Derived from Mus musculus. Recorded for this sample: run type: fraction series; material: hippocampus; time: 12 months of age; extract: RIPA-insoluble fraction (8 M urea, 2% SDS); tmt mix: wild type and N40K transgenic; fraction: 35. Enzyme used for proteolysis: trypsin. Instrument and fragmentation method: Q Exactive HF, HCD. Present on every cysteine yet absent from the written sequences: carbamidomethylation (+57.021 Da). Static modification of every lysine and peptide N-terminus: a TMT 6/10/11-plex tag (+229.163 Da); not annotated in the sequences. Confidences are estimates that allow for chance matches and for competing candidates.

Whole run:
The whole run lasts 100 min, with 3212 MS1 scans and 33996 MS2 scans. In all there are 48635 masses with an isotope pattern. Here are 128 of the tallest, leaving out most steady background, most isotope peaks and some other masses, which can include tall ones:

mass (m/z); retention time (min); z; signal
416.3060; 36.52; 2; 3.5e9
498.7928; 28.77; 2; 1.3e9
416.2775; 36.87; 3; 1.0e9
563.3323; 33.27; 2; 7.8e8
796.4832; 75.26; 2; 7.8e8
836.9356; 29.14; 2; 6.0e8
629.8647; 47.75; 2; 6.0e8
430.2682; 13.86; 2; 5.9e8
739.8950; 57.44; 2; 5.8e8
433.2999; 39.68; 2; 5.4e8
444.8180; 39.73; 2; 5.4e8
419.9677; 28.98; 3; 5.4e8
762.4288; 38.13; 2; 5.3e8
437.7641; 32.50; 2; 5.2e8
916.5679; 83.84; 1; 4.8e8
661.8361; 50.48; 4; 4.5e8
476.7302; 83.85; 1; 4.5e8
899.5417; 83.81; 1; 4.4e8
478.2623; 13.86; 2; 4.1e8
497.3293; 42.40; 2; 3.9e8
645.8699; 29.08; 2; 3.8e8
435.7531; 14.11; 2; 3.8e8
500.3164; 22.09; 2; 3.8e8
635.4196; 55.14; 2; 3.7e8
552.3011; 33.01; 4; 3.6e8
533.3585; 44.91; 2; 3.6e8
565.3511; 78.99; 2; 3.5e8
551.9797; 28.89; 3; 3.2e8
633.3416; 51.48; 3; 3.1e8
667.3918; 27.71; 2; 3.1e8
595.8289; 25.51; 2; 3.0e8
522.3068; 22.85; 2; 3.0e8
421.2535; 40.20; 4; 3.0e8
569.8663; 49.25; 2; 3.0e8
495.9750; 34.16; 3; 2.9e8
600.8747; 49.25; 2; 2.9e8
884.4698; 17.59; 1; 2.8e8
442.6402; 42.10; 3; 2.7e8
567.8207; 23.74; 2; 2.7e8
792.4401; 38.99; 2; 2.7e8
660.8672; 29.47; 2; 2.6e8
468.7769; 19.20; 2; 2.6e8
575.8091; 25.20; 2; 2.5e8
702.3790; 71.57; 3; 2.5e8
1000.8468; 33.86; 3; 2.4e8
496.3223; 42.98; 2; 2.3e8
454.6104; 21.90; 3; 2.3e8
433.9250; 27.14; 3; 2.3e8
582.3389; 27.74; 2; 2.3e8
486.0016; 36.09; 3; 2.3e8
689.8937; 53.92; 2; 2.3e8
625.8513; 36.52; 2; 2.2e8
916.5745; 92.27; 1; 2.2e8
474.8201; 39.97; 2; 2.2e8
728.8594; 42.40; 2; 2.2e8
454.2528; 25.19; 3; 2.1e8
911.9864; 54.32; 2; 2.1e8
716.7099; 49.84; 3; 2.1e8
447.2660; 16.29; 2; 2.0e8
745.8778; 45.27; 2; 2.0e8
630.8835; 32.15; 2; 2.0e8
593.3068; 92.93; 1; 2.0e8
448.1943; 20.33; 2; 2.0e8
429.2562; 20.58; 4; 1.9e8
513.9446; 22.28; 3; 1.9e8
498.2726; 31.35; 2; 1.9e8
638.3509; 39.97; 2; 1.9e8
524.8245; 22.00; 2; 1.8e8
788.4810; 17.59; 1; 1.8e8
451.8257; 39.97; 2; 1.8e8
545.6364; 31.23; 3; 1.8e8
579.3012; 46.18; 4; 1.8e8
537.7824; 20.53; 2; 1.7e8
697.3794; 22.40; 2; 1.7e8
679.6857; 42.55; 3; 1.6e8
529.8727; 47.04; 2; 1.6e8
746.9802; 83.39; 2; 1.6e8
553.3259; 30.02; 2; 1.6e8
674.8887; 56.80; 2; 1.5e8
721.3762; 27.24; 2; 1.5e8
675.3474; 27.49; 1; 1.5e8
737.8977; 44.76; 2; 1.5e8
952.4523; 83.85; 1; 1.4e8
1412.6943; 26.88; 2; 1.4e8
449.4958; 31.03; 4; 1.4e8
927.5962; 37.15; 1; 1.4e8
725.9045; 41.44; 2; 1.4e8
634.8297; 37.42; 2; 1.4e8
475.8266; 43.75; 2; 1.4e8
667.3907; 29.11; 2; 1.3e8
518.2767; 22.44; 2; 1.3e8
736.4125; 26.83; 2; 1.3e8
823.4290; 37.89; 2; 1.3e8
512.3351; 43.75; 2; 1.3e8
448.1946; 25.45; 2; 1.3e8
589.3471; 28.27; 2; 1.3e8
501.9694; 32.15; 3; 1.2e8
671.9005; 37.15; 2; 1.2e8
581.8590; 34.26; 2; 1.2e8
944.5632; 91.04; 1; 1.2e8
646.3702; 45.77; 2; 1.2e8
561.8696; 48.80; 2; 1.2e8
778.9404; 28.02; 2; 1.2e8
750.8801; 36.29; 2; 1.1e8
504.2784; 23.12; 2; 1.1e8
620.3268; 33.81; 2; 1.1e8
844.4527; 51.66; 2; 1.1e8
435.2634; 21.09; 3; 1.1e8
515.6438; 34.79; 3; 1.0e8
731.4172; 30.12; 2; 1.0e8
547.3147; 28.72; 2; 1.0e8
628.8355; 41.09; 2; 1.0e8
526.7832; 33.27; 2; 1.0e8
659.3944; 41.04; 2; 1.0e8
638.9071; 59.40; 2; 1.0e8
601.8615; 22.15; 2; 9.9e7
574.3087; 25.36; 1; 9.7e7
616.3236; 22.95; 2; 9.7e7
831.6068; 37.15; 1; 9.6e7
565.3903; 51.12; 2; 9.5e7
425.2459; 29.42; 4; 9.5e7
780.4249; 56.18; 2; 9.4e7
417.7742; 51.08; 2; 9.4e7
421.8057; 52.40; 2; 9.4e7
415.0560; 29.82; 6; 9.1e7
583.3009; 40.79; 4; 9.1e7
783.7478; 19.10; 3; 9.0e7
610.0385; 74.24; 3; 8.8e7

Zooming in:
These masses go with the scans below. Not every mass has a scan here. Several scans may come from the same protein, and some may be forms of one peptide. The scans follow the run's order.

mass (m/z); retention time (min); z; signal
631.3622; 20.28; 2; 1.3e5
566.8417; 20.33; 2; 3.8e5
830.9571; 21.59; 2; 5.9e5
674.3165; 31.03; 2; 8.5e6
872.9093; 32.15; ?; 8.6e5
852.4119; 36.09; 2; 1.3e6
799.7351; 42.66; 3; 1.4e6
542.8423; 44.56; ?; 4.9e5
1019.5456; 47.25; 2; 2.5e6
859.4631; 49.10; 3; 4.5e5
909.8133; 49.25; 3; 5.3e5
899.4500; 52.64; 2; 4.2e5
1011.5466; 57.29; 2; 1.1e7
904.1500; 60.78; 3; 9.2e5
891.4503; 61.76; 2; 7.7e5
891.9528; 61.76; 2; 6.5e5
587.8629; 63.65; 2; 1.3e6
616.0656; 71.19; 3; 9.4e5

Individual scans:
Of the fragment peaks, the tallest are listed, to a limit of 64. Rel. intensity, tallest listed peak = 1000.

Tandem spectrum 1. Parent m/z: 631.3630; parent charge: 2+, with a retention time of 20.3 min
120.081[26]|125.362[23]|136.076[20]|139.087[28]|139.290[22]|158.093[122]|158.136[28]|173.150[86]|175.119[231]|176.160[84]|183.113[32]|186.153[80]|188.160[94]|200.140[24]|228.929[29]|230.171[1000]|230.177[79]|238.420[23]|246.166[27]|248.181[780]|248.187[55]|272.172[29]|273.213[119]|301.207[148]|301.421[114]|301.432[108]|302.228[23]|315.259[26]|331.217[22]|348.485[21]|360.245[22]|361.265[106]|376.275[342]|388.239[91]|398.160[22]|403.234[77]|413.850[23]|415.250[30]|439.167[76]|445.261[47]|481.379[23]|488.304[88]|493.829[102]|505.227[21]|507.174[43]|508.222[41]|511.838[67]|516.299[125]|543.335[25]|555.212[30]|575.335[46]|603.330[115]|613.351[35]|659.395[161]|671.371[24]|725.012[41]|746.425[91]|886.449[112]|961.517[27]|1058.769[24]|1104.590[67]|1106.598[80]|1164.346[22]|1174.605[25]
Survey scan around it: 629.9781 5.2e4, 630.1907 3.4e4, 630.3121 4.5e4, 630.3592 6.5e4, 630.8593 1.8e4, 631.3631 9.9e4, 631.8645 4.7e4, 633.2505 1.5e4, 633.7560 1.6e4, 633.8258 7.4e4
First choice: ASGASPADK
How sure: almost certain
Assignments:
120.081[26] (?)|125.362[23] (?)|136.076[20] (?)|139.087[28] (?)|139.290[22] (?)|158.093[122] (?)|158.136[28] (?)|173.150[86] (?)|175.119[231] (?)|176.160[84] (?)|183.113[32] (?)|186.153[80] (?)|188.160[94] (?)|200.140[24] (?)|228.929[29] (?)|230.171[1000] (cleaved tag)|230.177[79] (?)|238.420[23] (?)|246.166[27] (?)|248.181[780] (?)|248.187[55] (?)|272.172[29] (?)|273.213[119] (a(1))|301.207[148] (b(1))|301.421[114] (?)|301.432[108] (?)|302.228[23] (?)|315.259[26] (?)|331.217[22] (?)|348.485[21] (?)|360.245[22] (a(2))|361.265[106] (?)|376.275[342] (y(1))|388.239[91] (b(2))|398.160[22] (?)|403.234[77] (?)|413.850[23] (?)|415.250[30] (?)|439.167[76] (?)|445.261[47] (b(3))|481.379[23] (?)|488.304[88] (a(4))|493.829[102] (?)|505.227[21] (?)|507.174[43] (?)|508.222[41] (?)|511.838[67] (?)|516.299[125] (b(4))|543.335[25] (?)|555.212[30] (?)|575.335[46] (a(5))|603.330[115] (b(5))|613.351[35] (?)|659.395[161] (y(4))|671.371[24] (?)|725.012[41] (?)|746.425[91] (y(5))|886.449[112] (b(8))|961.517[27] (y(8))|1058.769[24] (?)|1104.590[67] (?)|1106.598[80] (?)|1164.346[22] (?)|1174.605[25] (?)

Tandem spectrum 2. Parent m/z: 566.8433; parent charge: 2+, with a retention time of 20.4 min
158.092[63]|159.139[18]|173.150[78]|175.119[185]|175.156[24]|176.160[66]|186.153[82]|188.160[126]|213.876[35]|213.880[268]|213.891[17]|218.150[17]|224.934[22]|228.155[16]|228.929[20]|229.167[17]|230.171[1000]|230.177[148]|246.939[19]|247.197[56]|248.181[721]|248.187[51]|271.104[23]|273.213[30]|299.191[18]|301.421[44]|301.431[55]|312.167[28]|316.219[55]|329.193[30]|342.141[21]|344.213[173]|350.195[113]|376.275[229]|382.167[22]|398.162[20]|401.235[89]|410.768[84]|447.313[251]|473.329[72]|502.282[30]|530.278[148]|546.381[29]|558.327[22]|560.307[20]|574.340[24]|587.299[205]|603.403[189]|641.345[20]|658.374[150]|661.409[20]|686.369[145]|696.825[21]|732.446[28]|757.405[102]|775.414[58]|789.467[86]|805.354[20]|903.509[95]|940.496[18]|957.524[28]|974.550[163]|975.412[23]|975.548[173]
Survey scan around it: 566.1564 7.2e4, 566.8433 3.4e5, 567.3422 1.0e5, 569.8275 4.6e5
First choice: NGEGVAK
How sure: almost certain
Assignments:
158.092[63] (?)|159.139[18] (?)|173.150[78] (?)|175.119[185] (?)|175.156[24] (?)|176.160[66] (?)|186.153[82] (?)|188.160[126] (?)|213.876[35] (?)|213.880[268] (?)|213.891[17] (?)|218.150[17] (?)|224.934[22] (?)|228.155[16] (?)|228.929[20] (?)|229.167[17] (?)|230.171[1000] (cleaved tag)|230.177[148] (?)|246.939[19] (?)|247.197[56] (?)|248.181[721] (?)|248.187[51] (?)|271.104[23] (?)|273.213[30] (?)|299.191[18] (?)|301.421[44] (?)|301.431[55] (?)|312.167[28] (?)|316.219[55] (a(1))|329.193[30] (?)|342.141[21] (?)|344.213[173] (b(1))|350.195[113] (?)|376.275[229] (y(1))|382.167[22] (?)|398.162[20] (?)|401.235[89] (b(2))|410.768[84] (?)|447.313[251] (y(2))|473.329[72] (?)|502.282[30] (a(3))|530.278[148] (b(3))|546.381[29] (y(3))|558.327[22] (parent-NH3 2+)|560.307[20] (?)|574.340[24] (?)|587.299[205] (b(4))|603.403[189] (y(4))|641.345[20] (?)|658.374[150] (a(5))|661.409[20] (?)|686.369[145] (b(5))|696.825[21] (?)|732.446[28] (y(5))|757.405[102] (b(6))|775.414[58] (?)|789.467[86] (y(6))|805.354[20] (?)|903.509[95] (?)|940.496[18] (?)|957.524[28] (?)|974.550[163] (?)|975.412[23] (?)|975.548[173] (?)

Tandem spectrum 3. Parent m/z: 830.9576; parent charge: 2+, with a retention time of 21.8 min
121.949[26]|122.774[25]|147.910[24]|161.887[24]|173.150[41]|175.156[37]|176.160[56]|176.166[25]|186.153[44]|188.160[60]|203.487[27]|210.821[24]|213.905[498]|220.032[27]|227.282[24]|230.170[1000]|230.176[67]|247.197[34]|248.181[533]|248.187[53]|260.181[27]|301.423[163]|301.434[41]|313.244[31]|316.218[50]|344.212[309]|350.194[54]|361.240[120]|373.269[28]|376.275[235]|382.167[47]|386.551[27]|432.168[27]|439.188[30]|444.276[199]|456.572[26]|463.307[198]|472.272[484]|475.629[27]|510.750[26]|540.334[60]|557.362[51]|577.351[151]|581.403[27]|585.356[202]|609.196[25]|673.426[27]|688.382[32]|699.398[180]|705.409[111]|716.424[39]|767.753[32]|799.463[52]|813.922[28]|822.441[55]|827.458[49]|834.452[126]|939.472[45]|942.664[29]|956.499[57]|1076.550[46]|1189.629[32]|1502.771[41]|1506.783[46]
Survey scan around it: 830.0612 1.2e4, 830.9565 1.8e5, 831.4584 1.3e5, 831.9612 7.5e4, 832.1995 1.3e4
First choice: NQLNQEQNSK
How sure: almost certain
Assignments:
121.949[26] (?)|122.774[25] (?)|147.910[24] (?)|161.887[24] (?)|173.150[41] (?)|175.156[37] (?)|176.160[56] (?)|176.166[25] (?)|186.153[44] (?)|188.160[60] (?)|203.487[27] (?)|210.821[24] (?)|213.905[498] (?)|220.032[27] (?)|227.282[24] (?)|230.170[1000] (cleaved tag)|230.176[67] (?)|247.197[34] (?)|248.181[533] (?)|248.187[53] (?)|260.181[27] (?)|301.423[163] (?)|301.434[41] (?)|313.244[31] (?)|316.218[50] (a(1))|344.212[309] (b(1))|350.194[54] (?)|361.240[120] (?)|373.269[28] (?)|376.275[235] (y(1))|382.167[47] (?)|386.551[27] (?)|432.168[27] (?)|439.188[30] (?)|444.276[199] (a(2))|456.572[26] (?)|463.307[198] (y(2))|472.272[484] (b(2))|475.629[27] (?)|510.750[26] (?)|540.334[60] (?)|557.362[51] (a(3))|577.351[151] (y(3))|581.403[27] (?)|585.356[202] (b(3))|609.196[25] (?)|673.426[27] (?)|688.382[32] (y(4)-NH3)|699.398[180] (b(4))|705.409[111] (y(4))|716.424[39] (?)|767.753[32] (?)|799.463[52] (a(5))|813.922[28] (?)|822.441[55] (parent-NH3 2+)|827.458[49] (b(5))|834.452[126] (y(5))|939.472[45] (b(6)-NH3)|942.664[29] (?)|956.499[57] (b(6))|1076.550[46] (y(7))|1189.629[32] (y(8))|1502.771[41] (?)|1506.783[46] (?)

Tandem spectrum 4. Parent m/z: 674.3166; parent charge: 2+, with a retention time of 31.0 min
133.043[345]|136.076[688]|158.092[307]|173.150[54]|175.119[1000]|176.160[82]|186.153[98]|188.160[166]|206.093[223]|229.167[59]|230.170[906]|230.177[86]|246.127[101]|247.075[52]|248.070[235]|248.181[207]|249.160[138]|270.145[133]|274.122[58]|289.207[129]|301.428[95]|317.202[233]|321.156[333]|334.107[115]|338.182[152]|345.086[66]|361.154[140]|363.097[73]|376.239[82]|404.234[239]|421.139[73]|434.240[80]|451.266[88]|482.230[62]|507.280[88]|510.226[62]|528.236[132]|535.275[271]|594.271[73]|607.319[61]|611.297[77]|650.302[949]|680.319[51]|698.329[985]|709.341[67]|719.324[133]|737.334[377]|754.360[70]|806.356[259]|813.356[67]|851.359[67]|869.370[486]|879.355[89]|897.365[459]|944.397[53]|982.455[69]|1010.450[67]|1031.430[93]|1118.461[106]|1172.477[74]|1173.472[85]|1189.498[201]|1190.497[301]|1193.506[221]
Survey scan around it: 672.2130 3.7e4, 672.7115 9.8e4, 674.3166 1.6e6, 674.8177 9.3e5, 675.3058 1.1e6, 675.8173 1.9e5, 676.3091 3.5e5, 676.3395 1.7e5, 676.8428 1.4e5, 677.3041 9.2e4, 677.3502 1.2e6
First choice: SSMDSCLYR
How sure: almost certain
Assignments:
133.043[345] (immonium C(cam))|136.076[688] (immonium Y)|158.092[307] (y(1)-NH3)|173.150[54] (?)|175.119[1000] (y(1))|176.160[82] (?)|186.153[98] (?)|188.160[166] (?)|206.093[223] (?)|229.167[59] (?)|230.170[906] (cleaved tag)|230.177[86] (?)|246.127[101] (internal-CL-CO)|247.075[52] (internal-MD)|248.070[235] (internal-SC)|248.181[207] (?)|249.160[138] (?)|270.145[133] (?)|274.122[58] (internal-CL)|289.207[129] (a(1))|301.428[95] (?)|317.202[233] (b(1))|321.156[333] (y(2)-NH3)|334.107[115] (internal-SMD)|338.182[152] (y(2))|345.086[66] (internal-DSC-H2O)|361.154[140] (internal-SCL)|363.097[73] (internal-DSC)|376.239[82] (a(2))|404.234[239] (b(2))|421.139[73] (internal-SMDS)|434.240[80] (y(3)-NH3)|451.266[88] (y(3))|482.230[62] (?)|507.280[88] (a(3))|510.226[62] (?)|528.236[132] (?)|535.275[271] (b(3))|594.271[73] (y(4)-NH3)|607.319[61] (?)|611.297[77] (y(4))|650.302[949] (b(4))|680.319[51] (y(5)-H2O)|698.329[985] (y(5))|709.341[67] (a(5))|719.324[133] (b(5)-H2O)|737.334[377] (b(5))|754.360[70] (?)|806.356[259] (?)|813.356[67] (y(6))|851.359[67] (?)|869.370[486] (a(6))|879.355[89] (b(6)-H2O)|897.365[459] (b(6))|944.397[53] (y(7))|982.455[69] (a(7))|1010.450[67] (b(7))|1031.430[93] (y(8))|1118.461[106] (?)|1172.477[74] (?)|1173.472[85] (?)|1189.498[201] (?)|1190.497[301] (?)|1193.506[221] (?)

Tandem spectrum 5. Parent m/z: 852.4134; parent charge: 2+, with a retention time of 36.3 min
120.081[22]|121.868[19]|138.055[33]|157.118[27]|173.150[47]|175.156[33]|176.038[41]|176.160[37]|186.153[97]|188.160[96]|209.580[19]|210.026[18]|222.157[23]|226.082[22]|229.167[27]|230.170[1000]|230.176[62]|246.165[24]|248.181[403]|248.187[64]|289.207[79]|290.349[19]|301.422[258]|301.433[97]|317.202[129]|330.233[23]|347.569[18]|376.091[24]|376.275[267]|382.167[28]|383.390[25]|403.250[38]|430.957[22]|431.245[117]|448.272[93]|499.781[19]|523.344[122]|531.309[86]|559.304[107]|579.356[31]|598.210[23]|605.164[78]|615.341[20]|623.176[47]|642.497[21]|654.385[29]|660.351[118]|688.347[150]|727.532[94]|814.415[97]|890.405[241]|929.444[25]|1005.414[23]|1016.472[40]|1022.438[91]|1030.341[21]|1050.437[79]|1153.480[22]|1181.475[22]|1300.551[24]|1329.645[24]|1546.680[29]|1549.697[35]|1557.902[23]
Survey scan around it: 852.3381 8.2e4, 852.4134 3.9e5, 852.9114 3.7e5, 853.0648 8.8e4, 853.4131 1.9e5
First choice: SNQESDCMFK
How sure: almost certain
Assignments:
120.081[22] (immonium F)|121.868[19] (?)|138.055[33] (?)|157.118[27] (?)|173.150[47] (?)|175.156[33] (?)|176.038[41] (?)|176.160[37] (?)|186.153[97] (?)|188.160[96] (?)|209.580[19] (?)|210.026[18] (?)|222.157[23] (?)|226.082[22] (?)|229.167[27] (?)|230.170[1000] (cleaved tag)|230.176[62] (?)|246.165[24] (?)|248.181[403] (?)|248.187[64] (?)|289.207[79] (a(1))|290.349[19] (?)|301.422[258] (?)|301.433[97] (?)|317.202[129] (b(1))|330.233[23] (?)|347.569[18] (?)|376.091[24] (?)|376.275[267] (y(1))|382.167[28] (?)|383.390[25] (?)|403.250[38] (a(2))|430.957[22] (?)|431.245[117] (b(2))|448.272[93] (?)|499.781[19] (?)|523.344[122] (y(2))|531.309[86] (a(3))|559.304[107] (b(3))|579.356[31] (?)|598.210[23] (?)|605.164[78] (?)|615.341[20] (?)|623.176[47] (?)|642.497[21] (?)|654.385[29] (y(3))|660.351[118] (a(4))|688.347[150] (b(4))|727.532[94] (?)|814.415[97] (y(4))|890.405[241] (b(6))|929.444[25] (y(5))|1005.414[23] (?)|1016.472[40] (y(6))|1022.438[91] (a(7))|1030.341[21] (?)|1050.437[79] (b(7))|1153.480[22] (a(8))|1181.475[22] (b(8))|1300.551[24] (?)|1329.645[24] (?)|1546.680[29] (?)|1549.697[35] (?)|1557.902[23] (?)

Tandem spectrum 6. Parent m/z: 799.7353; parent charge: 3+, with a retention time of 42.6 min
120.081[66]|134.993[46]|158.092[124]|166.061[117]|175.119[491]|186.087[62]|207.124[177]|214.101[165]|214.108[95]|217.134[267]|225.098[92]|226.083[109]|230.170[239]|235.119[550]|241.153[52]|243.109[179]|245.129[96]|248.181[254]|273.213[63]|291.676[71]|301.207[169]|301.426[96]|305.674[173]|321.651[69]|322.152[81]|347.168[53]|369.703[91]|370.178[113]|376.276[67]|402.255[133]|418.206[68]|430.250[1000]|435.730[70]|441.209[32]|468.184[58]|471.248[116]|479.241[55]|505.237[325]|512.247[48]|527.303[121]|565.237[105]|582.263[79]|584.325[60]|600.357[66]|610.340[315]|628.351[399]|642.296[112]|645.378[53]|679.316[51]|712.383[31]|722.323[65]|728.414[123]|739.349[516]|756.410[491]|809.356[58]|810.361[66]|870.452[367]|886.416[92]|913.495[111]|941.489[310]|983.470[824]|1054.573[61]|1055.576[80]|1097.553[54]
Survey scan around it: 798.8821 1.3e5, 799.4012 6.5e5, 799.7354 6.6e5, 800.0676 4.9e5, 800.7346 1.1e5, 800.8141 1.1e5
First choice: AELGLNEHHQDEVINYMR
How sure: less likely
Assignments:
120.081[66] (?)|134.993[46] (?)|158.092[124] (y(1)-NH3)|166.061[117] (?)|175.119[491] (y(1))|186.087[62] (?)|207.124[177] (?)|214.101[165] (?)|214.108[95] (?)|217.134[267] (?)|225.098[92] (?)|226.083[109] (?)|230.170[239] (cleaved tag)|235.119[550] (?)|241.153[52] (?)|243.109[179] (?)|245.129[96] (?)|248.181[254] (?)|273.213[63] (a(1))|291.676[71] (?)|301.207[169] (b(1))|301.426[96] (?)|305.674[173] (?)|321.651[69] (?)|322.152[81] (?)|347.168[53] (?)|369.703[91] (?)|370.178[113] (?)|376.276[67] (?)|402.255[133] (a(2))|418.206[68] (?)|430.250[1000] (b(2))|435.730[70] (?)|441.209[32] (?)|468.184[58] (?)|471.248[116] (?)|479.241[55] (?)|505.237[325] (?)|512.247[48] (?)|527.303[121] (?)|565.237[105] (?)|582.263[79] (?)|584.325[60] (?)|600.357[66] (b(4))|610.340[315] (?)|628.351[399] (?)|642.296[112] (?)|645.378[53] (?)|679.316[51] (?)|712.383[31] (?)|722.323[65] (?)|728.414[123] (?)|739.349[516] (?)|756.410[491] (?)|809.356[58] (?)|810.361[66] (?)|870.452[367] (?)|886.416[92] (?)|913.495[111] (?)|941.489[310] (?)|983.470[824] (?)|1054.573[61] (?)|1055.576[80] (?)|1097.553[54] (?)

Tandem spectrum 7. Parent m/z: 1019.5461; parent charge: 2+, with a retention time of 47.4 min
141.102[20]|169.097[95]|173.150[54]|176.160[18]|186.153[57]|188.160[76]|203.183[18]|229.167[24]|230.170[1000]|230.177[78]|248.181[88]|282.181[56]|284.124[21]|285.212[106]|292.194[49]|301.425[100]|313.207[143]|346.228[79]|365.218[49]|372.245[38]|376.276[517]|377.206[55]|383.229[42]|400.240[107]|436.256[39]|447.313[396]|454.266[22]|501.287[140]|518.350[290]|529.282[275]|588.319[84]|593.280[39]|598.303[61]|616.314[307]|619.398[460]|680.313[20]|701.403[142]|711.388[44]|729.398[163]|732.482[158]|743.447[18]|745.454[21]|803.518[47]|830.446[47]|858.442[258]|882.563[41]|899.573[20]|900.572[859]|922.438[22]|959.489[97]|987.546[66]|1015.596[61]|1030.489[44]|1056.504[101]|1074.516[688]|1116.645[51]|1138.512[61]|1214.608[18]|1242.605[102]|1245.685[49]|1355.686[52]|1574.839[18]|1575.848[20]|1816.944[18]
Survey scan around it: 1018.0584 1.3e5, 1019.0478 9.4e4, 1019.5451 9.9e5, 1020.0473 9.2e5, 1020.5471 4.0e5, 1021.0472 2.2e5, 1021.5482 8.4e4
First choice: M(ox)SESLETDPAITAAK
How sure: almost certain
Assignments:
141.102[20] (?)|169.097[95] (?)|173.150[54] (?)|176.160[18] (?)|186.153[57] (?)|188.160[76] (?)|203.183[18] (?)|229.167[24] (?)|230.170[1000] (cleaved tag)|230.177[78] (?)|248.181[88] (?)|282.181[56] (internal-PAI)|284.124[21] (internal-DPA)|285.212[106] (?)|292.194[49] (?)|301.425[100] (?)|313.207[143] (?)|346.228[79] (?)|365.218[49] (?)|372.245[38] (?)|376.276[517] (y(1))|377.206[55] (b(1))|383.229[42] (internal-PAIT)|400.240[107] (b(2)-CH4SO)|436.256[39] (?)|447.313[396] (y(2))|454.266[22] (internal-PAITA)|501.287[140] (?)|518.350[290] (y(3))|529.282[275] (b(3)-CH4SO)|588.319[84] (?)|593.280[39] (b(3))|598.303[61] (?)|616.314[307] (b(4)-CH4SO)|619.398[460] (y(4))|680.313[20] (b(4))|701.403[142] (?)|711.388[44] (?)|729.398[163] (b(5)-CH4SO)|732.482[158] (y(5))|743.447[18] (?)|745.454[21] (?)|803.518[47] (y(6))|830.446[47] (?)|858.442[258] (b(6)-CH4SO)|882.563[41] (y(7)-H2O)|899.573[20] (?)|900.572[859] (y(7))|922.438[22] (b(6))|959.489[97] (b(7)-CH4SO)|987.546[66] (parent-CH4SO 2+)|1015.596[61] (y(8))|1030.489[44] (?)|1056.504[101] (?)|1074.516[688] (b(8)-CH4SO)|1116.645[51] (y(9))|1138.512[61] (b(8))|1214.608[18] (?)|1242.605[102] (b(10)-CH4SO)|1245.685[49] (y(10))|1355.686[52] (b(11)-CH4SO)|1574.839[18] (y(13))|1575.848[20] (y(13) isotope)|1816.944[18] (?)

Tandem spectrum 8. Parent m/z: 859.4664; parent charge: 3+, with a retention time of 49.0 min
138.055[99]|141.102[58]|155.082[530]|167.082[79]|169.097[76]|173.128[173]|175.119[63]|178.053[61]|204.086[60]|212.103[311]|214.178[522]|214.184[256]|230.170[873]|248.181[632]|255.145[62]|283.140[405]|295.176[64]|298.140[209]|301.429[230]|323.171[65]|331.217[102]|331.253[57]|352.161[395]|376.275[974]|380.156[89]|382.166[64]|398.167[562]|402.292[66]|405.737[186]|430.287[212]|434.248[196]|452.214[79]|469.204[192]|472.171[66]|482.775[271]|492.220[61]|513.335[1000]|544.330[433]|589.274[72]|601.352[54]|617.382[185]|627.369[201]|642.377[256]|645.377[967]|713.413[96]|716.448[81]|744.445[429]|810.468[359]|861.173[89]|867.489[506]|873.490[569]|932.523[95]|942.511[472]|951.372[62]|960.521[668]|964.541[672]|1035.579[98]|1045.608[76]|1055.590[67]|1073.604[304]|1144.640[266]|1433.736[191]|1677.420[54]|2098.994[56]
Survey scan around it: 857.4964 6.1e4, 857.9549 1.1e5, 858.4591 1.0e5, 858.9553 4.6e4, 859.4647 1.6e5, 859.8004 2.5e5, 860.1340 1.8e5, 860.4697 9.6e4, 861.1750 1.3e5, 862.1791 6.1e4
First choice: TVNTVESLAPGGADAPGPAEHK
How sure: almost certain
Assignments:
138.055[99] (?)|141.102[58] (internal-AP-CO)|155.082[530] (internal-PG)|167.082[79] (?)|169.097[76] (internal-AP)|173.128[173] (?)|175.119[63] (?)|178.053[61] (?)|204.086[60] (?)|212.103[311] (internal-PGG)|214.178[522] (?)|214.184[256] (?)|230.170[873] (cleaved tag)|248.181[632] (?)|255.145[62] (?)|283.140[405] (internal-APGG)|295.176[64] (?)|298.140[209] (internal-PAE)|301.429[230] (?)|323.171[65] (internal-APGP)|331.217[102] (b(1))|331.253[57] (?)|352.161[395] (?)|376.275[974] (y(1))|380.156[89] (?)|382.166[64] (?)|398.167[562] (internal-PGGAD)|402.292[66] (a(2))|405.737[186] (y(5) 2+)|430.287[212] (b(2))|434.248[196] (y(6) 2+)|452.214[79] (internal-PGPAE)|469.204[192] (internal-PGGADA)|472.171[66] (?)|482.775[271] (y(7) 2+)|492.220[61] (?)|513.335[1000] (y(2))|544.330[433] (b(3))|589.274[72] (internal-PGPAEH)|601.352[54] (?)|617.382[185] (a(4))|627.369[201] (b(4)-H2O)|642.377[256] (y(3))|645.377[967] (b(4))|713.413[96] (y(4))|716.448[81] (a(5))|744.445[429] (b(5))|810.468[359] (y(5))|861.173[89] (?)|867.489[506] (y(6))|873.490[569] (b(6))|932.523[95] (a(7))|942.511[472] (b(7)-H2O)|951.372[62] (?)|960.521[668] (b(7))|964.541[672] (y(7))|1035.579[98] (y(8))|1045.608[76] (a(8))|1055.590[67] (b(8)-H2O)|1073.604[304] (b(8))|1144.640[266] (b(9))|1433.736[191] (?)|1677.420[54] (?)|2098.994[56] (?)

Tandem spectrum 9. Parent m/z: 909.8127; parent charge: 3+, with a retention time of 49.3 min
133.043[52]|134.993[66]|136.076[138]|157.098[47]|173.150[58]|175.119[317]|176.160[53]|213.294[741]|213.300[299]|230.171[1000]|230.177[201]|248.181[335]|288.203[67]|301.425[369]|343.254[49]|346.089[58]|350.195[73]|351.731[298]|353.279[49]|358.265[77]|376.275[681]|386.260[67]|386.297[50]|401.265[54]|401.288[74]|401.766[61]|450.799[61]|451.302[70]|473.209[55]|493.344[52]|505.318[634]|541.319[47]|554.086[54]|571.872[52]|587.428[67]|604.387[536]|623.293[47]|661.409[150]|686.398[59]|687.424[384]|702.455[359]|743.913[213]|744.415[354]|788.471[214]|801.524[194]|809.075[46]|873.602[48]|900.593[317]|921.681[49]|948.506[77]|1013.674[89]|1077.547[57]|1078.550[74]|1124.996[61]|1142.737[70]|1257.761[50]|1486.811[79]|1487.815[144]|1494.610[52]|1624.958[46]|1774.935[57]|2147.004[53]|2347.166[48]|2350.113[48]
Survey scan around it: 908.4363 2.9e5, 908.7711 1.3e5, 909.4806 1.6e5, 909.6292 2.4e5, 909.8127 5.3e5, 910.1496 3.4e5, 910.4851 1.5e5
First choice: KDVVIQDDDVECTM(ox)VEK with an M+1 precursor
How sure: highly likely
Assignments:
133.043[52] (immonium C(cam))|134.993[66] (?)|136.076[138] (?)|157.098[47] (?)|173.150[58] (?)|175.119[317] (?)|176.160[53] (?)|213.294[741] (?)|213.300[299] (?)|230.171[1000] (cleaved tag)|230.177[201] (?)|248.181[335] (?)|288.203[67] (?)|301.425[369] (?)|343.254[49] (?)|346.089[58] (internal-DDD)|350.195[73] (?)|351.731[298] (b(2) 2+)|353.279[49] (?)|358.265[77] (y(1)-H2O)|376.275[681] (y(1))|386.260[67] (?)|386.297[50] (?)|401.265[54] (b(3) 2+)|401.288[74] (?)|401.766[61] (b(3) 2+ isotope)|450.799[61] (b(4) 2+)|451.302[70] (b(4) 2+ isotope)|473.209[55] (?)|493.344[52] (?)|505.318[634] (y(2))|541.319[47] (?)|554.086[54] (?)|571.872[52] (?)|587.428[67] (b(1))|604.387[536] (y(3))|623.293[47] (?)|661.409[150] (?)|686.398[59] (b(8) 2+)|687.424[384] (y(4)-CH4SO)|702.455[359] (b(2))|743.913[213] (b(9) 2+)|744.415[354] (b(9) 2+ isotope)|788.471[214] (y(5)-CH4SO)|801.524[194] (b(3))|809.075[46] (?)|873.602[48] (?)|900.593[317] (b(4))|921.681[49] (?)|948.506[77] (y(6)-CH4SO)|1013.674[89] (b(5))|1077.547[57] (y(7)-CH4SO)|1078.550[74] (y(7)-CH4SO isotope)|1124.996[61] (?)|1142.737[70] (?)|1257.761[50] (?)|1486.811[79] (b(9))|1487.815[144] (b(9) isotope)|1494.610[52] (?)|1624.958[46] (?)|1774.935[57] (?)|2147.004[53] (?)|2347.166[48] (?)|2350.113[48] (?)

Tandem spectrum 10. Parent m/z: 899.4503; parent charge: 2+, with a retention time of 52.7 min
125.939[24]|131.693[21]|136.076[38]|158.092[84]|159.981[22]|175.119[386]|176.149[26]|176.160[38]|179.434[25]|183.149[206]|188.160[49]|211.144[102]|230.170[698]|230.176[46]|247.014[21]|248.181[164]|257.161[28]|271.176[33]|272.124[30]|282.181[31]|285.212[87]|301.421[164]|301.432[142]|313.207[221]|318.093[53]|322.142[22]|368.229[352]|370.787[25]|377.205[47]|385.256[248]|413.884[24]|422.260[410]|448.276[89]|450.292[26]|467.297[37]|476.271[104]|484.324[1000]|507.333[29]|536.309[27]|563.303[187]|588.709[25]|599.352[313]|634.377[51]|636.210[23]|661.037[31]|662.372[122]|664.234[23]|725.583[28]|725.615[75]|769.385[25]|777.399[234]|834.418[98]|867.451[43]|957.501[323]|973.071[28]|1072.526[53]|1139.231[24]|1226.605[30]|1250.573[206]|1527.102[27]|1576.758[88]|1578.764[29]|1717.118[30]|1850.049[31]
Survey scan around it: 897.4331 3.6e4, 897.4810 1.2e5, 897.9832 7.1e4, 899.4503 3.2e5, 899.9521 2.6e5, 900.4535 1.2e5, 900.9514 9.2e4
First choice: M(ox)YSVDGVSDDVPIR
How sure: almost certain
Assignments:
125.939[24] (?)|131.693[21] (?)|136.076[38] (immonium Y)|158.092[84] (y(1)-NH3)|159.981[22] (?)|175.119[386] (y(1))|176.149[26] (?)|176.160[38] (?)|179.434[25] (?)|183.149[206] (?)|188.160[49] (?)|211.144[102] (?)|230.170[698] (cleaved tag)|230.176[46] (?)|247.014[21] (?)|248.181[164] (?)|257.161[28] (?)|271.176[33] (y(2)-NH3)|272.124[30] (internal-VDG)|282.181[31] (?)|285.212[87] (?)|301.421[164] (?)|301.432[142] (?)|313.207[221] (?)|318.093[53] (internal-SDD)|322.142[22] (?)|368.229[352] (y(3)-NH3)|370.787[25] (?)|377.205[47] (b(1))|385.256[248] (y(3))|413.884[24] (?)|422.260[410] (?)|448.276[89] (?)|450.292[26] (?)|467.297[37] (y(4)-NH3)|476.271[104] (b(2)-CH4SO)|484.324[1000] (y(4))|507.333[29] (?)|536.309[27] (?)|563.303[187] (b(3)-CH4SO)|588.709[25] (?)|599.352[313] (y(5))|634.377[51] (?)|636.210[23] (?)|661.037[31] (?)|662.372[122] (b(4)-CH4SO)|664.234[23] (?)|725.583[28] (?)|725.615[75] (?)|769.385[25] (?)|777.399[234] (b(5)-CH4SO)|834.418[98] (b(6)-CH4SO)|867.451[43] (parent-CH4SO 2+)|957.501[323] (y(9))|973.071[28] (?)|1072.526[53] (y(10))|1139.231[24] (?)|1226.605[30] (?)|1250.573[206] (b(10)-CH4SO)|1527.102[27] (?)|1576.758[88] (?)|1578.764[29] (?)|1717.118[30] (?)|1850.049[31] (?)

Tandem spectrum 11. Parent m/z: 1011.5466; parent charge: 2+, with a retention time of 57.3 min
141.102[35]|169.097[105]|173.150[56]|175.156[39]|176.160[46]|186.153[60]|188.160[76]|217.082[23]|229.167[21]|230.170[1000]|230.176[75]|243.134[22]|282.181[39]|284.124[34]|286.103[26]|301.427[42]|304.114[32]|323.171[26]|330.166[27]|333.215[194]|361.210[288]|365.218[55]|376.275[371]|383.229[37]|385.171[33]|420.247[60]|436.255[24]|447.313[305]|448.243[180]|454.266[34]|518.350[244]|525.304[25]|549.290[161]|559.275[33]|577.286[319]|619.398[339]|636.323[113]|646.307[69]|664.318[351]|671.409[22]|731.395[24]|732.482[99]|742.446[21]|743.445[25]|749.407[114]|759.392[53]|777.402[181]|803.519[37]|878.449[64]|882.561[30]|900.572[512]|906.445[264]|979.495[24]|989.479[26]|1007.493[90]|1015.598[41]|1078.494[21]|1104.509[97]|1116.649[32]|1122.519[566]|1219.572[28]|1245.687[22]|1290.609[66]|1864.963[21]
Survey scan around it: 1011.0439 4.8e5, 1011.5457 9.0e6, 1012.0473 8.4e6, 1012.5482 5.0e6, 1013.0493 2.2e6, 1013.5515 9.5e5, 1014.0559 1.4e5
Relative to scan 7, the neutral mass is about 16.00 Da lighter. Recurring here: that scan's y(3), y(4), y(5), y(6), y(7), y(8), y(9) and y(10). Shifted by that mass: scan 7's b(1) to 361.210, b(3) to 577.286, b(4) to 664.318, b(6) to 906.445, b(8) to 1122.519.
First choice: MSESLETDPAITAAK
How sure: almost certain
Assignments:
141.102[35] (internal-PA-CO)|169.097[105] (internal-PA)|173.150[56] (?)|175.156[39] (?)|176.160[46] (?)|186.153[60] (?)|188.160[76] (?)|217.082[23] (internal-SE)|229.167[21] (?)|230.170[1000] (cleaved tag)|230.176[75] (?)|243.134[22] (internal-LE)|282.181[39] (internal-PAI)|284.124[34] (internal-DPA)|286.103[26] (internal-SES-H2O)|301.427[42] (?)|304.114[32] (internal-SES)|323.171[26] (?)|330.166[27] (internal-ESL)|333.215[194] (a(1))|361.210[288] (b(1))|365.218[55] (?)|376.275[371] (y(1))|383.229[37] (internal-PAIT)|385.171[33] (internal-TDPA)|420.247[60] (a(2))|436.255[24] (?)|447.313[305] (y(2))|448.243[180] (b(2))|454.266[34] (internal-PAITA)|518.350[244] (y(3))|525.304[25] (internal-PAITAA)|549.290[161] (a(3))|559.275[33] (b(3)-H2O)|577.286[319] (b(3))|619.398[339] (y(4))|636.323[113] (a(4))|646.307[69] (b(4)-H2O)|664.318[351] (b(4))|671.409[22] (?)|731.395[24] (?)|732.482[99] (y(5))|742.446[21] (?)|743.445[25] (?)|749.407[114] (a(5))|759.392[53] (b(5)-H2O)|777.402[181] (b(5))|803.519[37] (y(6))|878.449[64] (a(6))|882.561[30] (y(7)-H2O)|900.572[512] (y(7))|906.445[264] (b(6))|979.495[24] (a(7))|989.479[26] (b(7)-H2O)|1007.493[90] (b(7))|1015.598[41] (y(8))|1078.494[21] (?)|1104.509[97] (b(8)-H2O)|1116.649[32] (y(9))|1122.519[566] (b(8))|1219.572[28] (b(9))|1245.687[22] (y(10))|1290.609[66] (b(10))|1864.963[21] (?)

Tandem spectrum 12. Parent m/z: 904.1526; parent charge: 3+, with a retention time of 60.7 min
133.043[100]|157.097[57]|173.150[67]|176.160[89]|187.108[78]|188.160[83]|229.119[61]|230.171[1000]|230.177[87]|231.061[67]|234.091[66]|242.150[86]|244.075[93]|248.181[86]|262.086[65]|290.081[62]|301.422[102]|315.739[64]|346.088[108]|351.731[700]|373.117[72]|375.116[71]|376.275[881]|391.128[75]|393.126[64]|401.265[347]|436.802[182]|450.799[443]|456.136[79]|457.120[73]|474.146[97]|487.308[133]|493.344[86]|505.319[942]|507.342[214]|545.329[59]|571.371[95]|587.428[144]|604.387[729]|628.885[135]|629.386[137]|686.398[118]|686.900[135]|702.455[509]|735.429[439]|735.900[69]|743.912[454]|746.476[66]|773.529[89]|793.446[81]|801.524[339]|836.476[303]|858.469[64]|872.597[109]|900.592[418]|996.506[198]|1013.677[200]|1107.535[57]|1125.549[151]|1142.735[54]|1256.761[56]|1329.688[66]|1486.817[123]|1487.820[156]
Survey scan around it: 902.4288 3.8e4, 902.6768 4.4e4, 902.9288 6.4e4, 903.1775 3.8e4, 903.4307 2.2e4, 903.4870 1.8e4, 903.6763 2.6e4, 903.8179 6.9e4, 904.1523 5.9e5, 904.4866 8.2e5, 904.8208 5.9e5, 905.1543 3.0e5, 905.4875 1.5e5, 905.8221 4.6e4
First choice: KDVVIQDDDVECTMVEK
How sure: almost certain
Assignments:
133.043[100] (immonium C(cam))|157.097[57] (?)|173.150[67] (?)|176.160[89] (?)|187.108[78] (?)|188.160[83] (?)|229.119[61] (internal-VE)|230.171[1000] (cleaved tag)|230.177[87] (?)|231.061[67] (internal-DD)|234.091[66] (internal-CT-CO)|242.150[86] (internal-IQ)|244.075[93] (internal-CT-H2O)|248.181[86] (?)|262.086[65] (internal-CT)|290.081[62] (internal-EC)|301.422[102] (?)|315.739[64] (?)|346.088[108] (internal-DDD)|351.731[700] (b(2) 2+)|373.117[72] (internal-ECT-H2O)|375.116[71] (internal-CTM-H2O)|376.275[881] (y(1))|391.128[75] (internal-ECT)|393.126[64] (internal-CTM)|401.265[347] (b(3) 2+)|436.802[182] (?)|450.799[443] (b(4) 2+)|456.136[79] (?)|457.120[73] (?)|474.146[97] (internal-QDDD)|487.308[133] (y(2)-H2O)|493.344[86] (?)|505.319[942] (y(2))|507.342[214] (b(5) 2+)|545.329[59] (?)|571.371[95] (b(6) 2+)|587.428[144] (b(1))|604.387[729] (y(3))|628.885[135] (b(7) 2+)|629.386[137] (b(7) 2+ isotope)|686.398[118] (b(8) 2+)|686.900[135] (b(8) 2+ isotope)|702.455[509] (b(2))|735.429[439] (y(4))|735.900[69] (?)|743.912[454] (b(9) 2+)|746.476[66] (?)|773.529[89] (a(3))|793.446[81] (b(10) 2+)|801.524[339] (b(3))|836.476[303] (y(5))|858.469[64] (?)|872.597[109] (a(4))|900.592[418] (b(4))|996.506[198] (y(6))|1013.677[200] (b(5))|1107.535[57] (y(7)-H2O)|1125.549[151] (y(7))|1142.735[54] (?)|1256.761[56] (b(7))|1329.688[66] (?)|1486.817[123] (b(9))|1487.820[156] (b(9) isotope)

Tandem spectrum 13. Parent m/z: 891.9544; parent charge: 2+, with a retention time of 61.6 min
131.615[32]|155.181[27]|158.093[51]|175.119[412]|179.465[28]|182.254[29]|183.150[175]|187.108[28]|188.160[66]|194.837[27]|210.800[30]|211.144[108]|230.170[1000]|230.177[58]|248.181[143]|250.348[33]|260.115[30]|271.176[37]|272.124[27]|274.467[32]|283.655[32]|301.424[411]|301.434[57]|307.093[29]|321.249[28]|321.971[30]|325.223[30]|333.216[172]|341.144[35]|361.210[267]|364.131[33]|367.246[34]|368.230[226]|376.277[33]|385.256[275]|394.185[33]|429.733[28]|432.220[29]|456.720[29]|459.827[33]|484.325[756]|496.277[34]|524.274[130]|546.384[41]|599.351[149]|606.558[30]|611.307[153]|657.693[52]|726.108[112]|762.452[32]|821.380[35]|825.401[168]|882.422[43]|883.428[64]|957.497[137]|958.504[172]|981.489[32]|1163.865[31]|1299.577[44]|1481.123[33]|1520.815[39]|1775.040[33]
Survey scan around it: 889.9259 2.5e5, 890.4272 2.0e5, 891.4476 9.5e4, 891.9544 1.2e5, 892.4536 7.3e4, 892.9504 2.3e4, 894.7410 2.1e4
First choice: MYSVDGVSDDVPIR with an M+1 precursor
How sure: almost certain
Assignments:
131.615[32] (?)|155.181[27] (?)|158.093[51] (y(1)-NH3)|175.119[412] (y(1))|179.465[28] (?)|182.254[29] (?)|183.150[175] (internal-PI-CO)|187.108[28] (internal-SV)|188.160[66] (?)|194.837[27] (?)|210.800[30] (?)|211.144[108] (internal-PI)|230.170[1000] (cleaved tag)|230.177[58] (?)|248.181[143] (?)|250.348[33] (?)|260.115[30] (?)|271.176[37] (y(2)-NH3)|272.124[27] (internal-VDG)|274.467[32] (?)|283.655[32] (?)|301.424[411] (?)|301.434[57] (?)|307.093[29] (?)|321.249[28] (?)|321.971[30] (?)|325.223[30] (?)|333.216[172] (a(1))|341.144[35] (?)|361.210[267] (b(1))|364.131[33] (?)|367.246[34] (y(3)-H2O)|368.230[226] (y(3)-NH3)|376.277[33] (?)|385.256[275] (y(3))|394.185[33] (?)|429.733[28] (?)|432.220[29] (?)|456.720[29] (?)|459.827[33] (?)|484.325[756] (y(4))|496.277[34] (a(2))|524.274[130] (b(2))|546.384[41] (?)|599.351[149] (y(5))|606.558[30] (?)|611.307[153] (b(3))|657.693[52] (?)|726.108[112] (?)|762.452[32] (?)|821.380[35] (?)|825.401[168] (b(5))|882.422[43] (b(6))|883.428[64] (b(6) isotope)|957.497[137] (y(9))|958.504[172] (y(9) isotope)|981.489[32] (b(7))|1163.865[31] (?)|1299.577[44] (?)|1481.123[33] (?)|1520.815[39] (?)|1775.040[33] (?)

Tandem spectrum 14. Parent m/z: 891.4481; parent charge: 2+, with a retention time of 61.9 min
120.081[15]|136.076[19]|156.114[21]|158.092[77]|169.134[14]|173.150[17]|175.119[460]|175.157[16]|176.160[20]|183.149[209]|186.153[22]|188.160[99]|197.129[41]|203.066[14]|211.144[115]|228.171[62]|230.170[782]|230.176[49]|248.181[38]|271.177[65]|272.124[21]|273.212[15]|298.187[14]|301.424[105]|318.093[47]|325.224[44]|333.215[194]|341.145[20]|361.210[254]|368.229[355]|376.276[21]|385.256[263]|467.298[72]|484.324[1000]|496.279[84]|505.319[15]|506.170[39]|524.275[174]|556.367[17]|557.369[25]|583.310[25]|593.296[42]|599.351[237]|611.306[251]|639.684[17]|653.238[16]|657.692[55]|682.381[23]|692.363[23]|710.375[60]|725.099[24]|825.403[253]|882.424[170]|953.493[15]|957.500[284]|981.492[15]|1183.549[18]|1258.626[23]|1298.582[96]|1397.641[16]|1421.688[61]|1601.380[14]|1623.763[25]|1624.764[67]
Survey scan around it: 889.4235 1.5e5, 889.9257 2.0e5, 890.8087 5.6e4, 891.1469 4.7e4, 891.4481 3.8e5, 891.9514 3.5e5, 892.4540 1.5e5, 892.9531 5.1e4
Relative to scan 10, this peptide measures about 16.00 Da lighter. The peaks in common include that scan's y(1), y(3), y(4), y(5) and y(9). Shifted by that mass: scan 10's b(1) to 361.210.
First choice: MYSVDGVSDDVPIR
How sure: highly likely
Assignments:
120.081[15] (?)|136.076[19] (immonium Y)|156.114[21] (?)|158.092[77] (y(1)-NH3)|169.134[14] (internal-VP-CO)|173.150[17] (?)|175.119[460] (y(1))|175.157[16] (?)|176.160[20] (?)|183.149[209] (internal-PI-CO)|186.153[22] (?)|188.160[99] (?)|197.129[41] (internal-VP)|203.066[14] (internal-SD)|211.144[115] (internal-PI)|228.171[62] (?)|230.170[782] (cleaved tag)|230.176[49] (?)|248.181[38] (?)|271.177[65] (y(2)-NH3)|272.124[21] (internal-VDG)|273.212[15] (?)|298.187[14] (?)|301.424[105] (?)|318.093[47] (internal-SDD)|325.224[44] (?)|333.215[194] (a(1))|341.145[20] (?)|361.210[254] (b(1))|368.229[355] (y(3)-NH3)|376.276[21] (?)|385.256[263] (y(3))|467.298[72] (y(4)-NH3)|484.324[1000] (y(4))|496.279[84] (a(2))|505.319[15] (?)|506.170[39] (?)|524.275[174] (b(2))|556.367[17] (?)|557.369[25] (?)|583.310[25] (a(3))|593.296[42] (b(3)-H2O)|599.351[237] (y(5))|611.306[251] (b(3))|639.684[17] (?)|653.238[16] (?)|657.692[55] (?)|682.381[23] (a(4))|692.363[23] (b(4)-H2O)|710.375[60] (b(4))|725.099[24] (?)|825.403[253] (b(5))|882.424[170] (b(6))|953.493[15] (a(7))|957.500[284] (y(9))|981.492[15] (b(7))|1183.549[18] (b(9))|1258.626[23] (y(12))|1298.582[96] (b(10))|1397.641[16] (b(11))|1421.688[61] (y(13))|1601.380[14] (?)|1623.763[25] (?)|1624.764[67] (?)

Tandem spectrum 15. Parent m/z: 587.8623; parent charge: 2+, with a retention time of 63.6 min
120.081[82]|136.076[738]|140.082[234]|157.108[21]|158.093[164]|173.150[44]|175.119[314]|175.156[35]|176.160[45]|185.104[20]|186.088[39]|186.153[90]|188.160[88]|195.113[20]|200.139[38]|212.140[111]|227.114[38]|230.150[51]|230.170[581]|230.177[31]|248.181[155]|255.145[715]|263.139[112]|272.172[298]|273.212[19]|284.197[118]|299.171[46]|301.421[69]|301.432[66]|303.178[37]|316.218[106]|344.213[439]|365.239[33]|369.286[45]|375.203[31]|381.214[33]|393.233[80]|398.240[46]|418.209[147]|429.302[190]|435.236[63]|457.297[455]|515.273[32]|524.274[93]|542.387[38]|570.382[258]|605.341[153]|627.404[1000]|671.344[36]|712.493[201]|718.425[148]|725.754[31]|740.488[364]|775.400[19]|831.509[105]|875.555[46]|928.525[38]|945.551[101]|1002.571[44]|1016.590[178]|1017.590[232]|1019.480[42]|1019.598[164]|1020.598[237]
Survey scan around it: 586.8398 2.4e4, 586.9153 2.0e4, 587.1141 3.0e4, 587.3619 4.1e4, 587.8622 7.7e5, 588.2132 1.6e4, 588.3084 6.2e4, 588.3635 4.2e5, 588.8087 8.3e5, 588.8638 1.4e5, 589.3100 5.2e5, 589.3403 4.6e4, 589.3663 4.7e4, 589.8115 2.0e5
First choice: NLLGLYPR
How sure: almost certain
Assignments:
120.081[82] (?)|136.076[738] (immonium Y)|140.082[234] (?)|157.108[21] (y(1)-H2O)|158.093[164] (y(1)-NH3)|173.150[44] (?)|175.119[314] (y(1))|175.156[35] (?)|176.160[45] (?)|185.104[20] (?)|186.088[39] (?)|186.153[90] (?)|188.160[88] (?)|195.113[20] (?)|200.139[38] (?)|212.140[111] (?)|227.114[38] (?)|230.150[51] (?)|230.170[581] (cleaved tag)|230.177[31] (?)|248.181[155] (?)|255.145[715] (y(2)-NH3)|263.139[112] (?)|272.172[298] (y(2))|273.212[19] (?)|284.197[118] (internal-LLG)|299.171[46] (?)|301.421[69] (?)|301.432[66] (?)|303.178[37] (?)|316.218[106] (a(1))|344.213[439] (b(1))|365.239[33] (?)|369.286[45] (?)|375.203[31] (?)|381.214[33] (?)|393.233[80] (?)|398.240[46] (?)|418.209[147] (y(3)-NH3)|429.302[190] (a(2))|435.236[63] (y(3))|457.297[455] (b(2))|515.273[32] (?)|524.274[93] (?)|542.387[38] (a(3))|570.382[258] (b(3))|605.341[153] (y(5))|627.404[1000] (b(4))|671.344[36] (?)|712.493[201] (a(5))|718.425[148] (y(6))|725.754[31] (?)|740.488[364] (b(5))|775.400[19] (?)|831.509[105] (y(7))|875.555[46] (?)|928.525[38] (?)|945.551[101] (?)|1002.571[44] (?)|1016.590[178] (?)|1017.590[232] (?)|1019.480[42] (?)|1019.598[164] (?)|1020.598[237] (?)

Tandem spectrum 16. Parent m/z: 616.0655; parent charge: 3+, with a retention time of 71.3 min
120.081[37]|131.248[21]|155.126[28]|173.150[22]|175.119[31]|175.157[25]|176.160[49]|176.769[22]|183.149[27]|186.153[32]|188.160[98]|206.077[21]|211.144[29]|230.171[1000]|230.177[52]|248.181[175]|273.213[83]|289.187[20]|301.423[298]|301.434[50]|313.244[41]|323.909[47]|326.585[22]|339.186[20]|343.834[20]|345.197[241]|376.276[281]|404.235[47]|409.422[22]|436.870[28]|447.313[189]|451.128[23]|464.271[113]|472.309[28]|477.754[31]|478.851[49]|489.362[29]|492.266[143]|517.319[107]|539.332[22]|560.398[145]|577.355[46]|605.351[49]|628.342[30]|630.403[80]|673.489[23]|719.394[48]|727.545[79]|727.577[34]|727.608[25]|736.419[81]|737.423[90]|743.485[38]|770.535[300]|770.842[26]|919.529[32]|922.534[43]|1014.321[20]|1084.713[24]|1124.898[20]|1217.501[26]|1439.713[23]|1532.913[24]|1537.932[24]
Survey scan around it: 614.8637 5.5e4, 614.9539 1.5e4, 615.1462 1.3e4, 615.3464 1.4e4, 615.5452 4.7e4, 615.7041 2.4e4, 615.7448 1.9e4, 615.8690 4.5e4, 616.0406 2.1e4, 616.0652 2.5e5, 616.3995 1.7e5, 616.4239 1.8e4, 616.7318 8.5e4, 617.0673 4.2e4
First choice: DFINKPILAK
How sure: almost certain
Assignments:
120.081[37] (immonium F)|131.248[21] (?)|155.126[28] (?)|173.150[22] (?)|175.119[31] (?)|175.157[25] (?)|176.160[49] (?)|176.769[22] (?)|183.149[27] (?)|186.153[32] (?)|188.160[98] (?)|206.077[21] (?)|211.144[29] (?)|230.171[1000] (cleaved tag)|230.177[52] (?)|248.181[175] (?)|273.213[83] (?)|289.187[20] (?)|301.423[298] (?)|301.434[50] (?)|313.244[41] (?)|323.909[47] (?)|326.585[22] (?)|339.186[20] (?)|343.834[20] (?)|345.197[241] (b(1))|376.276[281] (y(1))|404.235[47] (?)|409.422[22] (?)|436.870[28] (?)|447.313[189] (y(2))|451.128[23] (?)|464.271[113] (a(2))|472.309[28] (?)|477.754[31] (?)|478.851[49] (?)|489.362[29] (?)|492.266[143] (b(2))|517.319[107] (?)|539.332[22] (?)|560.398[145] (y(3))|577.355[46] (a(3))|605.351[49] (b(3))|628.342[30] (?)|630.403[80] (?)|673.489[23] (?)|719.394[48] (b(4))|727.545[79] (?)|727.577[34] (?)|727.608[25] (?)|736.419[81] (?)|737.423[90] (?)|743.485[38] (?)|770.535[300] (y(5))|770.842[26] (?)|919.529[32] (?)|922.534[43] (?)|1014.321[20] (?)|1084.713[24] (?)|1124.898[20] (?)|1217.501[26] (?)|1439.713[23] (?)|1532.913[24] (?)|1537.932[24] (?)

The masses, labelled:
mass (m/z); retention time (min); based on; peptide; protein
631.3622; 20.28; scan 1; ASGASPADK; Otud7a
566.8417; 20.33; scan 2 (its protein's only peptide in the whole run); NGEGVAK; Kcnb1 (rests on one peptide)
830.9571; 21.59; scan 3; NQLNQEQNSK; Ppp1r13b
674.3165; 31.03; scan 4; SSMDSCLYR; Tanc2
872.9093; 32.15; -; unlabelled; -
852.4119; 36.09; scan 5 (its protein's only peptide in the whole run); SNQESDCMFK; Pgp (rests on one peptide)
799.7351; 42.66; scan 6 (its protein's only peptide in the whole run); AELGLNEHHQDEVINYMR (only a guess); Lztfl1, if the peptide is right (rests on one peptide)
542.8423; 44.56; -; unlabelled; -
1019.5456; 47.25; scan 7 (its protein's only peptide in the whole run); M(ox)SESLETDPAITAAK; Rab3c (rests on one peptide)
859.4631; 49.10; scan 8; TVNTVESLAPGGADAPGPAEHK; Otud7a
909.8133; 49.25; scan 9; KDVVIQDDDVECTM(ox)VEK with an M+1 precursor; Prkcb (or a close relative)
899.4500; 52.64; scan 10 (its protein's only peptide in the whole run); M(ox)YSVDGVSDDVPIR; Nsmf (rests on one peptide)
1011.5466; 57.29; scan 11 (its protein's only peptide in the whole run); MSESLETDPAITAAK; Rab3c (rests on one peptide)
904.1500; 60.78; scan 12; KDVVIQDDDVECTMVEK; Prkcb (or a close relative)
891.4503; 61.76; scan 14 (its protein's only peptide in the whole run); MYSVDGVSDDVPIR; Nsmf (rests on one peptide)
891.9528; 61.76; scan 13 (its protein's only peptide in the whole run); MYSVDGVSDDVPIR with an M+1 precursor; Nsmf (rests on one peptide)
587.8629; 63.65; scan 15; NLLGLYPR; Ppp1r13b (or a close relative)
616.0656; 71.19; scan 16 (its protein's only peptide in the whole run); DFINKPILAK; Pld1 (rests on one peptide)

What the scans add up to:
- Scans 1 and 8: 2 peptides of OTU domain-containing protein 7A (Otud7a, Q8R554). These scans cover residues 598-606 and 826-847 of its 926 residues.
- Scans 3 and 15: 2 peptides of Apoptosis-stimulating of p53 protein 1 (Ppp1r13b, Q62415). These scans cover residues 279-288 and 1071-1078 of its 1087 residues. 1 of the peptides could also come from a close relative.